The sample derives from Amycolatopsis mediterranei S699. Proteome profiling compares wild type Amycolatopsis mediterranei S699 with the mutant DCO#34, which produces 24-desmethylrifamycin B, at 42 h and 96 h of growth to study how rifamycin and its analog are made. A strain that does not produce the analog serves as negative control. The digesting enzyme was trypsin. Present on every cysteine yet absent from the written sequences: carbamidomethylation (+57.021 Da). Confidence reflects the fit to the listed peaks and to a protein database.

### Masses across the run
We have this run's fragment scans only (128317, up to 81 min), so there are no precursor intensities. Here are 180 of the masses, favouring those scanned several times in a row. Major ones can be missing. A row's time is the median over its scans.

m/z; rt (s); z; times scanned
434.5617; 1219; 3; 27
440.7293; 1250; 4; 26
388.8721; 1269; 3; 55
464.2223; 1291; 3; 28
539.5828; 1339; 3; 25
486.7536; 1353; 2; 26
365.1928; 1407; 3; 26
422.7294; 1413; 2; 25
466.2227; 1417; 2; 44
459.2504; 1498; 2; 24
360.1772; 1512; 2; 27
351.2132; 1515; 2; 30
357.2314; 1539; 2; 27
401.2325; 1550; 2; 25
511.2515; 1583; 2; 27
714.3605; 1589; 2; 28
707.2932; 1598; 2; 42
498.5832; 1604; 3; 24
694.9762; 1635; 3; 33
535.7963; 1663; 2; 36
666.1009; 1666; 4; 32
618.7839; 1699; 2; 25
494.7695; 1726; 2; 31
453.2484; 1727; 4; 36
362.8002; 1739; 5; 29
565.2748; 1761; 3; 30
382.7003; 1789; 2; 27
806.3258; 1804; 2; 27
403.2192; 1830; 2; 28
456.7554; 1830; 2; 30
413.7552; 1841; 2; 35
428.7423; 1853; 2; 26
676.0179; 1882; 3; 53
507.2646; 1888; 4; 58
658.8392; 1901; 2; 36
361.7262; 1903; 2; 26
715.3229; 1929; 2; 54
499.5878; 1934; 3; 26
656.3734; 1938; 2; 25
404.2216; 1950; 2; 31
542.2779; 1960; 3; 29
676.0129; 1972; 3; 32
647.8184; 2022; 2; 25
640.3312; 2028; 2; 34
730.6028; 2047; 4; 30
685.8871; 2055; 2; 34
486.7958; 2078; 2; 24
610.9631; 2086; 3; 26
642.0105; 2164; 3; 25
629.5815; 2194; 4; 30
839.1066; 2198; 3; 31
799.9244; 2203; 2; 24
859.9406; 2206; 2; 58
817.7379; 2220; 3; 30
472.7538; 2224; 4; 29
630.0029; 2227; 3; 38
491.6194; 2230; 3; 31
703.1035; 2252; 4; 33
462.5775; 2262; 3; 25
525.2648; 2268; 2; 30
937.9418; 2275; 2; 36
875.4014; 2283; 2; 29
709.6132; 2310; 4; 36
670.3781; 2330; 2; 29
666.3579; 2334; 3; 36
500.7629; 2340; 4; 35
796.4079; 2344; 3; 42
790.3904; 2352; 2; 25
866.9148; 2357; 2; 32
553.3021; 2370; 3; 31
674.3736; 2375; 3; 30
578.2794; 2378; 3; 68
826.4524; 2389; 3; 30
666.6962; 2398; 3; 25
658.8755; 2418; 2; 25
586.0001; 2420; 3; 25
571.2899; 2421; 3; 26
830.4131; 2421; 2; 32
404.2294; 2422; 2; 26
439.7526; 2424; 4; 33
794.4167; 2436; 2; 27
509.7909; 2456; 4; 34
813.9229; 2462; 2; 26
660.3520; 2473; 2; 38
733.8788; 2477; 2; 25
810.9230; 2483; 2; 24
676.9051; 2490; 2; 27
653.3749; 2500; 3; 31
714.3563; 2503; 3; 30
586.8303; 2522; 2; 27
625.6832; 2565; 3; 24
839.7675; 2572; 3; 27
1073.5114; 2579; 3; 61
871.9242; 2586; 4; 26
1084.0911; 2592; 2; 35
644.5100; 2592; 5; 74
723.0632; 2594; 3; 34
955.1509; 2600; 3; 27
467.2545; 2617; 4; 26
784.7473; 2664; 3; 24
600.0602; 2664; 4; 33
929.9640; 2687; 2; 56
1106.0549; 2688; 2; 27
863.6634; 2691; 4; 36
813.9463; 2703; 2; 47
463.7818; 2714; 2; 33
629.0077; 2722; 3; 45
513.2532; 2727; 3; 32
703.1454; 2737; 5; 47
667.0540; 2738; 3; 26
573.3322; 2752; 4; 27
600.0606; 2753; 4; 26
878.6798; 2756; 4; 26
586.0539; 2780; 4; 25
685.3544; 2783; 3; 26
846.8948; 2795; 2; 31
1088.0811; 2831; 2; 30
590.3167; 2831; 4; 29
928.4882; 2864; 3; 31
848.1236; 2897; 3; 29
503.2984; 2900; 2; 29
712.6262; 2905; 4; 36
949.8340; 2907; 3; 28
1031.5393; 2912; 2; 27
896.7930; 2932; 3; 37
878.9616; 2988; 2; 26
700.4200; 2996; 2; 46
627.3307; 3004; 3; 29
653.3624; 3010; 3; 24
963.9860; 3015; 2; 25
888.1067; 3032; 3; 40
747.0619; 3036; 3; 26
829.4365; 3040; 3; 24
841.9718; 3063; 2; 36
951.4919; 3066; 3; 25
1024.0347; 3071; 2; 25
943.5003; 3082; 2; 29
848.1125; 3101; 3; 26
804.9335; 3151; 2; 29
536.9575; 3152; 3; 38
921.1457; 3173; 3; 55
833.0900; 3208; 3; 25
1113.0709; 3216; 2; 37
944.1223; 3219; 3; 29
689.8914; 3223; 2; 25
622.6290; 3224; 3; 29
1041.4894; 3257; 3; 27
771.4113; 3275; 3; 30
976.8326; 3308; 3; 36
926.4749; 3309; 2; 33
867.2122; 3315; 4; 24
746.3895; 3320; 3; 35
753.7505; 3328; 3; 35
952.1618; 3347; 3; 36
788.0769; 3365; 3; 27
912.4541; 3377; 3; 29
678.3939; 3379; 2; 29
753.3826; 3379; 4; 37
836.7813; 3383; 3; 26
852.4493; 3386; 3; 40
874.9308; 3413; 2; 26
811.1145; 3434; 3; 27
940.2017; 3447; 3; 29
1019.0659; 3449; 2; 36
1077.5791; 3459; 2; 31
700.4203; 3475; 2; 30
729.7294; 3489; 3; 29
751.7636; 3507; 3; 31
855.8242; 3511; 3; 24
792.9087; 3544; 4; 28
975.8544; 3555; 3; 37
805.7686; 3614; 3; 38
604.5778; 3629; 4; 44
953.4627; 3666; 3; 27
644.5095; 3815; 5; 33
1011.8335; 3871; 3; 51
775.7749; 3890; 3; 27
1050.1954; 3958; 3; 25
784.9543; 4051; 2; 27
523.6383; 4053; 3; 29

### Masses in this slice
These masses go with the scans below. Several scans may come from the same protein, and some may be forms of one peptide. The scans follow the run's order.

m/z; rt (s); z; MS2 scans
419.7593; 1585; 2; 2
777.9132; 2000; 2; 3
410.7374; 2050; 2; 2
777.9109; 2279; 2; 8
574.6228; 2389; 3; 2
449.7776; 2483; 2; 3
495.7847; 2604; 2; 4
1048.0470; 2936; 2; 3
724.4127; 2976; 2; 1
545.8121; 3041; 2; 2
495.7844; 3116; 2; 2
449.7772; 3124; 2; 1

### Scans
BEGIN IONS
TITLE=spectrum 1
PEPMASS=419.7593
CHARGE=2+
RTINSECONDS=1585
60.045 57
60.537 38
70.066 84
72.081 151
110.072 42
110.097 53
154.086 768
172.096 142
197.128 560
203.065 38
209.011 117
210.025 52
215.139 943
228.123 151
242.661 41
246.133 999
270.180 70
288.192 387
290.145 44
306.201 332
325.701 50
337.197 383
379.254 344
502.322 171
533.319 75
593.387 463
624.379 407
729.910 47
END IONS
Leading candidate: no peptide assigned

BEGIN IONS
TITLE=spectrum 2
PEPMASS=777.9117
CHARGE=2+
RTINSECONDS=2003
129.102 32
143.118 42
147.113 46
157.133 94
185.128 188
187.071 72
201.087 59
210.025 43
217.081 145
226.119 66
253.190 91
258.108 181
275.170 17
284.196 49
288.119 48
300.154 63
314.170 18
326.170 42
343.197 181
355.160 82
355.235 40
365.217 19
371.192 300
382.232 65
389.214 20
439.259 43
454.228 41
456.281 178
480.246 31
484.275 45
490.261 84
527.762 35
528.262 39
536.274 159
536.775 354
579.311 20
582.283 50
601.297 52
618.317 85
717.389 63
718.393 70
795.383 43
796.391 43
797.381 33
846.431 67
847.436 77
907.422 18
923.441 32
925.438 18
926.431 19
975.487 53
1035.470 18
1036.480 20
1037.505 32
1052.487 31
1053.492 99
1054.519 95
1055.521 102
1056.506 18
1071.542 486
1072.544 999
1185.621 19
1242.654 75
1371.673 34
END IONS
Leading candidate: IAEGLPQEVQTNQK (confidence 99%)
From: Branched-chain amino acid ABC transporter ATPase (RAM_31495, A0A9R0UBE2)
Matched peaks:
- y1-H2O+, 129.102
- y1+, 147.113
- a2+, 157.133
- b2+, 185.128
- int. AEG, 258.108
- y2+, 275.170
- int. EGL, 300.154
- b3+, 314.170
- a4+, 343.197
- int. PQE, 355.160
- b4+, 371.192
- y3+, 389.214
- int. PQEV, 454.228
- a5+, 456.281
- b5+, 484.275
- y4+, 490.261
- y9-NH3++, 527.762
- y9-NH3++ 13C, 528.262
- y9++, 536.274
- int. PQEVQ, 582.283
- y5-NH3+, 601.297
- y5+, 618.317
- y6+, 717.389
- y7+, 846.431
- y9-NH3+, 1054.519
- y9-NH3+ 13C, 1055.521
- y9+, 1071.542
Further peaks fit a co-eluting peptide: TDASQEQTDVDAFK, 2+, precursor 777.85. Ions: b2+ 217.081, b3+ 288.119, y3+ 365.217, y4+ 480.246, y5+ 579.311, y7+ 795.383, y8+ 923.441, y9+ 1052.487

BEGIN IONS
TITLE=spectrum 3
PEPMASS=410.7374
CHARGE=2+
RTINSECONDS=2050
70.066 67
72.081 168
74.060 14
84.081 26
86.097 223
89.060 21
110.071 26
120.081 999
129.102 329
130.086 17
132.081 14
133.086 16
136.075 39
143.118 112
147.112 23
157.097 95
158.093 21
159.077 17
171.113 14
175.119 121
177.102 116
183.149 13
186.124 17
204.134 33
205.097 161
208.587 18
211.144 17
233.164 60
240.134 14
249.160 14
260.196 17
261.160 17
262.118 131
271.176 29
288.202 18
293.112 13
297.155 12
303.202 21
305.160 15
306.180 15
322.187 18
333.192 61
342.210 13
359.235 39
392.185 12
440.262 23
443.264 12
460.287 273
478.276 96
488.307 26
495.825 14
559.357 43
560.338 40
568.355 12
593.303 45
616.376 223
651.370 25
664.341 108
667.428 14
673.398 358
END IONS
Leading candidate: FGGVTALR (confidence 99%)
From: Branched-chain amino acid ABC transporter ATPase (RAM_31495, A0A9R0UBE2)
Matched peaks:
- immonium V, 72.081
- immonium T, 74.060
- immonium L/I, 86.097
- immonium F, 120.081
- int. GV-CO, 129.102
- int. GV, 157.097
- y1-NH3+, 158.093
- y1+, 175.119
- a2+, 177.102
- b2+, 205.097
- b3+, 262.118
- y2-NH3+, 271.176
- y2+, 288.202
- y3-NH3+, 342.210
- y4-NH3+, 443.264
- y4+, 460.287
- y5+, 559.357
- y6+, 616.376
- y7+, 673.398

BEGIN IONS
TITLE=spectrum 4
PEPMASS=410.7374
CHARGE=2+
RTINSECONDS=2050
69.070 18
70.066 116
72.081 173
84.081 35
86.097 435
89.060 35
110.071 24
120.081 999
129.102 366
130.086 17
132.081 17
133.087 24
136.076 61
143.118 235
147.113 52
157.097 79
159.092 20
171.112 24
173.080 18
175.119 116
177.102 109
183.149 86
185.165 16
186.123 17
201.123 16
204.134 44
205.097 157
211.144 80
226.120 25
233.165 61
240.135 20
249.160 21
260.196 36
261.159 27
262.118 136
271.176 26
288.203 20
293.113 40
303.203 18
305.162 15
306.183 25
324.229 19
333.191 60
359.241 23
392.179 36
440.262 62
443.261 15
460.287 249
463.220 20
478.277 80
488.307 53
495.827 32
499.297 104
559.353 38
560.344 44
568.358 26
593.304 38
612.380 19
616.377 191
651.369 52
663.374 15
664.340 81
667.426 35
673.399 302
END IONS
The same precursor as scan 3 and at about the same time. Shared peaks include scan 3's b2+, b3+, y1+, y2+, y4+, y5+, y6+ and y7+.
Leading candidate: FGGVTALR (confidence 99%)
From: Branched-chain amino acid ABC transporter ATPase (RAM_31495, A0A9R0UBE2)
Matched peaks:
- immonium V, 72.081
- immonium L/I, 86.097
- immonium F, 120.081
- int. GV-CO, 129.102
- int. GV, 157.097
- y1+, 175.119
- a2+, 177.102
- int. VT, 201.123
- b2+, 205.097
- b3+, 262.118
- y2-NH3+, 271.176
- y2+, 288.203
- y3+, 359.241
- y4-NH3+, 443.261
- y4+, 460.287
- y5+, 559.353
- y6+, 616.377
- y7+, 673.399

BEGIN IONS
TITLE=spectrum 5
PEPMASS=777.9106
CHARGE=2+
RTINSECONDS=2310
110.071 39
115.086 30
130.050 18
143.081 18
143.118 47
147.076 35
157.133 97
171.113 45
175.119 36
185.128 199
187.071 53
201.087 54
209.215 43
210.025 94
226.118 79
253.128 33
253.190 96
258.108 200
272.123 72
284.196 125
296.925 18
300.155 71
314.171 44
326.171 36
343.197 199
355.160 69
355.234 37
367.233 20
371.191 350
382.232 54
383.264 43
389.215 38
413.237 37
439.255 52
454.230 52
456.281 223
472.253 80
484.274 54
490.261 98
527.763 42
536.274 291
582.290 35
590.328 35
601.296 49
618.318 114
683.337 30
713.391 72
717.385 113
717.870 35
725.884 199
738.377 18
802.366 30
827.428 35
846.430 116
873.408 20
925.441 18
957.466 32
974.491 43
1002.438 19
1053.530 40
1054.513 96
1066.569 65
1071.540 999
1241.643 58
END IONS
The same precursor as scan 2, but 5 min later. Shared peaks include scan 2's b5+, y3+, y4+, y5+, y6+, y7+, y9+ and y9++.
Leading candidate: IAEGLPQEVQTNQK (confidence 99%)
From: Branched-chain amino acid ABC transporter ATPase (RAM_31495, A0A9R0UBE2)
Matched peaks:
- int. GL-CO, 143.118
- a2+, 157.133
- int. GL, 171.113
- b2+, 185.128
- int. EG, 187.071
- int. AE, 201.087
- int. PQ, 226.118
- int. QE, 258.108
- int. EGL, 300.155
- b3+, 314.171
- a4+, 343.197
- int. PQE, 355.160
- b4+, 371.191
- y3+, 389.215
- int. PQEV, 454.230
- a5+, 456.281
- y4-H2O+, 472.253
- b5+, 484.274
- y4+, 490.261
- y9-NH3++, 527.763
- y9++, 536.274
- int. PQEVQ, 582.290
- y5-NH3+, 601.296
- y5+, 618.318
- int. PQEVQT, 683.337
- y6+, 717.385
- y7+, 846.430
- y8-NH3+, 957.466
- y8+, 974.491
- y9-H2O+, 1053.530
- y9-NH3+, 1054.513
- y9+, 1071.540
- y11+, 1241.643

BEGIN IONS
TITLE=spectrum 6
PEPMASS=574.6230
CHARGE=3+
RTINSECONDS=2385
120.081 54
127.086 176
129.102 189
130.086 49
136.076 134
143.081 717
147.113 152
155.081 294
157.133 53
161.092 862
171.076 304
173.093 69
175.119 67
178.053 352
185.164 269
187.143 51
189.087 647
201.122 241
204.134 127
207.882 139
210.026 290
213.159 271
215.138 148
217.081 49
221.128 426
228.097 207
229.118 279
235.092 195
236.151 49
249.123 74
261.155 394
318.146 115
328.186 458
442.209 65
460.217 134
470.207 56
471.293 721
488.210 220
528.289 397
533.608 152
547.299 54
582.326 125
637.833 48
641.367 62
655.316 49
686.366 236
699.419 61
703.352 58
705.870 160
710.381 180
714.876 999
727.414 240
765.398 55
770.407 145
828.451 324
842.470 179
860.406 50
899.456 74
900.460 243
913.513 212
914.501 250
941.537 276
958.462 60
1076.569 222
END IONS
Leading candidate: no peptide assigned

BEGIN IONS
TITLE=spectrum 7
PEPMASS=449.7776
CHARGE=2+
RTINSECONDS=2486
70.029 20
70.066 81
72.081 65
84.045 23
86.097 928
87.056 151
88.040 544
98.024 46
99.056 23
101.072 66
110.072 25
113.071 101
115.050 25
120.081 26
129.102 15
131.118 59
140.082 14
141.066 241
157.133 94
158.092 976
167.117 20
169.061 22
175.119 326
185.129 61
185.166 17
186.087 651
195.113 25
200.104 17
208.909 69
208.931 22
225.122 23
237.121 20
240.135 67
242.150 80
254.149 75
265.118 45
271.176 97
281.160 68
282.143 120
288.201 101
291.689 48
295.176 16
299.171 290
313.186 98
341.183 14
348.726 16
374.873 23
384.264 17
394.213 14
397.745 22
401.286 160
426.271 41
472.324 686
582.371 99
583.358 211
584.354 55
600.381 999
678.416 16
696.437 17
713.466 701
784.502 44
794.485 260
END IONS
Leading candidate: NALQALIR (confidence 99%)
From: Branched-chain amino acid ABC transporter ATPase (RAM_31495, A0A9R0UBE2)
Matched peaks:
- immonium Q-NH3, 84.045
- immonium L/I, 86.097
- a1+, 87.056
- immonium Q, 101.072
- int. AL-CO, 157.133
- a2+, 158.092
- b2-NH3+, 169.061
- y1+, 175.119
- int. AL, 185.129
- b2+, 186.087
- int. QA, 200.104
- int. LQ, 242.150
- a3+, 271.176
- b3-H2O+, 281.160
- b3-NH3+, 282.143
- y2+, 288.201
- b3+, 299.171
- int. ALQ, 313.186
- y6-NH3++, 348.726
- y3-NH3+, 384.264
- y3+, 401.286
- int. LQAL, 426.271
- y4+, 472.324
- y5-NH3+, 583.358
- y5+, 600.381
- y6-NH3+, 696.437
- y6+, 713.466
- y7+, 784.502

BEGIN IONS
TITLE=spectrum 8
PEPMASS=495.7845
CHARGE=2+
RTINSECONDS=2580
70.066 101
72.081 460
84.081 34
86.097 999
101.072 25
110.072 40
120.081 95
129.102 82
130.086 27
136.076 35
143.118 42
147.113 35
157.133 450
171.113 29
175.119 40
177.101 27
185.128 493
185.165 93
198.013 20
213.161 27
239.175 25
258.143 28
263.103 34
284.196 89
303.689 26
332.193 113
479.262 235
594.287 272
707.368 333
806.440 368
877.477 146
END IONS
Leading candidate: LAVLDFGQK (confidence 99%)
From: Branched-chain amino acid ABC transporter ATPase (RAM_31495, A0A9R0UBE2)
Matched peaks:
- immonium V, 72.081
- immonium K-NH3, 84.081
- immonium L/I, 86.097
- immonium Q, 101.072
- immonium F, 120.081
- y1-H2O+, 129.102
- y1-NH3+, 130.086
- int. AV-CO, 143.118
- y1+, 147.113
- a2+, 157.133
- int. AV, 171.113
- b2+, 185.128
- int. VL-CO, 185.165
- int. VL, 213.161
- y2-NH3+, 258.143
- int. DF, 263.103
- b3+, 284.196
- y3+, 332.193
- y4+, 479.262
- y5+, 594.287
- y6+, 707.368
- y7+, 806.440
- y8+, 877.477

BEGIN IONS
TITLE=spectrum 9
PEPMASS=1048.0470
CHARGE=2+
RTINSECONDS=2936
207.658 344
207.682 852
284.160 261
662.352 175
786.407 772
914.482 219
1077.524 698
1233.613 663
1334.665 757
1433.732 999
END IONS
Leading candidate: TTVFNVVTGVYQPTEGQVR (confidence 90%)
From: Branched-chain amino acid ABC transporter ATPase (RAM_31495, A0A9R0UBE2)
Matched peaks:
- b3-H2O+, 284.160
- b6+, 662.352
- y7+, 786.407
- y8+, 914.482
- y9+, 1077.524
- y11+, 1233.613
- y12+, 1334.665
- y13+, 1433.732

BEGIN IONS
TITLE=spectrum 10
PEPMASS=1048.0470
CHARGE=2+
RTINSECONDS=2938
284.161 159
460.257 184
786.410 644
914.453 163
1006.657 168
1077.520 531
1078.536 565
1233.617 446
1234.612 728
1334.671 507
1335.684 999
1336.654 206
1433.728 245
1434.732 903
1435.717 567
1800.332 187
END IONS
Same precursor as scan 9 and at about the same time. Recurring here: that scan's y7+, y9+, y11+, y12+ and y13+.
Leading candidate: TTVFNVVTGVYQPTEGQVR (confidence 90%)
From: Branched-chain amino acid ABC transporter ATPase (RAM_31495, A0A9R0UBE2)
Matched peaks:
- b3-H2O+, 284.161
- int. VFNV, 460.257
- y7+, 786.410
- y8+, 914.453
- y9+, 1077.520
- y11+, 1233.617
- y12+, 1334.671
- y13+, 1433.728

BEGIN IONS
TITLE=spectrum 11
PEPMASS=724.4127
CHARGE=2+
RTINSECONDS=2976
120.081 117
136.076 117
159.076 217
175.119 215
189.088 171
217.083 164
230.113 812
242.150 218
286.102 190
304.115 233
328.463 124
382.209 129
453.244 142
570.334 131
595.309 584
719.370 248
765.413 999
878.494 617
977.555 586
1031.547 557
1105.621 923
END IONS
Leading candidate: TGAIGAVLGLPWHR (confidence 99%)
From: Branched-chain amino acid ABC transporter ATPase (RAM_31495, A0A9R0UBE2)
Matched peaks:
- b2+, 159.076
- y1+, 175.119
- b3+, 230.113
- int. GAI, 242.150
- b5-H2O+, 382.209
- b6-H2O+, 453.244
- y4+, 595.309
- y6+, 765.413
- y7+, 878.494
- y8+, 977.555
- y10+, 1105.621

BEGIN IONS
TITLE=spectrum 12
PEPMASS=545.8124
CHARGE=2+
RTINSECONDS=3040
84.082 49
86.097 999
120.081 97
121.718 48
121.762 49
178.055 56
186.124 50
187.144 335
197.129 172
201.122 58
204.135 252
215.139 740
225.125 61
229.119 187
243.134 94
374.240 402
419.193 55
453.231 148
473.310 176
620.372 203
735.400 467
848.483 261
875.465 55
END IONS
Leading candidate: ELLDFVGIGK (confidence 99%)
From: Branched-chain amino acid ABC transporter ATPase (RAM_31495, A0A9R0UBE2)
Matched peaks:
- immonium K-NH3, 84.082
- immonium L/I, 86.097
- immonium F, 120.081
- y2-H2O+, 186.124
- int. LD-CO, 201.122
- y2+, 204.135
- a2+, 215.139
- b2-H2O+, 225.125
- int. LD, 229.119
- b2+, 243.134
- y4+, 374.240
- int. DFVG, 419.193
- b4-H2O+, 453.231
- y5+, 473.310
- y6+, 620.372
- y7+, 735.400
- y8+, 848.483

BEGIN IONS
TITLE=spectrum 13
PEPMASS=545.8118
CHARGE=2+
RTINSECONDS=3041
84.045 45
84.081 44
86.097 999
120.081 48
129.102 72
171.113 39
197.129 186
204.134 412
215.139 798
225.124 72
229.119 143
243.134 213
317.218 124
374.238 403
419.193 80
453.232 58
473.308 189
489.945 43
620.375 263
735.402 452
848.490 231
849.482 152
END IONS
Same precursor as scan 12 and at about the same time. Shared peaks include that scan's b2+, y2+, y4+, y5+, y6+, y7+ and y8+.
Leading candidate: ELLDFVGIGK (confidence 99%)
From: Branched-chain amino acid ABC transporter ATPase (RAM_31495, A0A9R0UBE2)
Matched peaks:
- immonium E-H2O, 84.045
- immonium K-NH3, 84.081
- immonium L/I, 86.097
- immonium F, 120.081
- y1-H2O+, 129.102
- int. GI, 171.113
- y2+, 204.134
- a2+, 215.139
- b2-H2O+, 225.124
- int. LD, 229.119
- b2+, 243.134
- y3+, 317.218
- y4+, 374.238
- int. DFVG, 419.193
- b4-H2O+, 453.232
- y5+, 473.308
- y6+, 620.375
- y7+, 735.402
- y8+, 848.490

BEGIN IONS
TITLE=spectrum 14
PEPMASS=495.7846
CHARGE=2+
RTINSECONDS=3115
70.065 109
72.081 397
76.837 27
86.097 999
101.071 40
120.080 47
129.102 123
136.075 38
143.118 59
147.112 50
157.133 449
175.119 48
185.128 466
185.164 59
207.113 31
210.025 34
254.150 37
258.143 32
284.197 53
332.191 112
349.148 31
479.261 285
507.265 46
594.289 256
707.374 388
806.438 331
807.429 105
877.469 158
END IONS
The same precursor as scan 8, but 9 min later. Recurring here: scan 8's b3+, y1+, y3+, y4+, y5+, y6+, y7+ and y8+.
Leading candidate: LAVLDFGQK (confidence 99%)
From: Branched-chain amino acid ABC transporter ATPase (RAM_31495, A0A9R0UBE2)
Matched peaks:
- immonium V, 72.081
- immonium L/I, 86.097
- immonium Q, 101.071
- immonium F, 120.080
- y1-H2O+, 129.102
- y1+, 147.112
- a2+, 157.133
- b2+, 185.128
- y2-NH3+, 258.143
- b3+, 284.197
- y3+, 332.191
- y4+, 479.261
- y5+, 594.289
- y6+, 707.374
- y7+, 806.438
- y8+, 877.469

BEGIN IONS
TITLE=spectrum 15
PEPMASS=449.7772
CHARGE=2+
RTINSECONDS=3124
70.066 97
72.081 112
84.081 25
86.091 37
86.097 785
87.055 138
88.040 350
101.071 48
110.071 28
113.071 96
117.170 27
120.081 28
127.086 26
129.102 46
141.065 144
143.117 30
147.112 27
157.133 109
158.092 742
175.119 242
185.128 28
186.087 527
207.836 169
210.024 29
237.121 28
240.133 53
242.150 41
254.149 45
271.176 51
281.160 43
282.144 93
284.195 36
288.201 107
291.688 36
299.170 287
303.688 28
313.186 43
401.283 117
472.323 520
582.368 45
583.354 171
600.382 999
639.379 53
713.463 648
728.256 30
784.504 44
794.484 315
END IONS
The same precursor as scan 7, but 11 min later. Recurring here: that scan's b3+, y1+, y2+, y3+, y4+, y5+, y6+ and y7+.
Leading candidate: NALQALIR (confidence 99%)
From: Branched-chain amino acid ABC transporter ATPase (RAM_31495, A0A9R0UBE2)
Matched peaks:
- immonium L/I, 86.097
- a1+, 87.055
- immonium Q, 101.071
- int. AL-CO, 157.133
- a2+, 158.092
- y1+, 175.119
- int. AL, 185.128
- b2+, 186.087
- int. LQ, 242.150
- a3+, 271.176
- b3-H2O+, 281.160
- b3-NH3+, 282.144
- y2+, 288.201
- b3+, 299.170
- int. ALQ, 313.186
- y3+, 401.283
- y4+, 472.323
- y5-NH3+, 583.354
- y5+, 600.382
- y6+, 713.463
- y7+, 784.504

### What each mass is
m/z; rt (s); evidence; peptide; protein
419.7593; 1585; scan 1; unassigned; -
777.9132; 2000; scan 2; IAEGLPQEVQTNQK; Branched-chain amino acid ABC transporter ATPase (A0A9R0UBE2)
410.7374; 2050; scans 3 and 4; FGGVTALR; Branched-chain amino acid ABC transporter ATPase (A0A9R0UBE2)
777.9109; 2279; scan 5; IAEGLPQEVQTNQK; Branched-chain amino acid ABC transporter ATPase (A0A9R0UBE2)
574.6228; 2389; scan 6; unassigned; -
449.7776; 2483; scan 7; NALQALIR; Branched-chain amino acid ABC transporter ATPase (A0A9R0UBE2)
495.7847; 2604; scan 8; LAVLDFGQK; Branched-chain amino acid ABC transporter ATPase (A0A9R0UBE2)
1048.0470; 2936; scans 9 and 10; TTVFNVVTGVYQPTEGQVR; Branched-chain amino acid ABC transporter ATPase (A0A9R0UBE2)
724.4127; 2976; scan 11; TGAIGAVLGLPWHR; Branched-chain amino acid ABC transporter ATPase (A0A9R0UBE2)
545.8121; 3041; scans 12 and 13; ELLDFVGIGK; Branched-chain amino acid ABC transporter ATPase (A0A9R0UBE2)
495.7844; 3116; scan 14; LAVLDFGQK; Branched-chain amino acid ABC transporter ATPase (A0A9R0UBE2)
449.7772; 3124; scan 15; NALQALIR; Branched-chain amino acid ABC transporter ATPase (A0A9R0UBE2)

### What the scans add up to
- Scans 2, 3, 4, 5, 7, 8, 9, 10, 11, 12, 13, 14 and 15: 7 peptides of Branched-chain amino acid ABC transporter ATPase (RAM_31495, A0A9R0UBE2). These scans cover residues 14-21, 44-62, 110-123, 135-144, 189-196 and 222-244 of its 257 residues.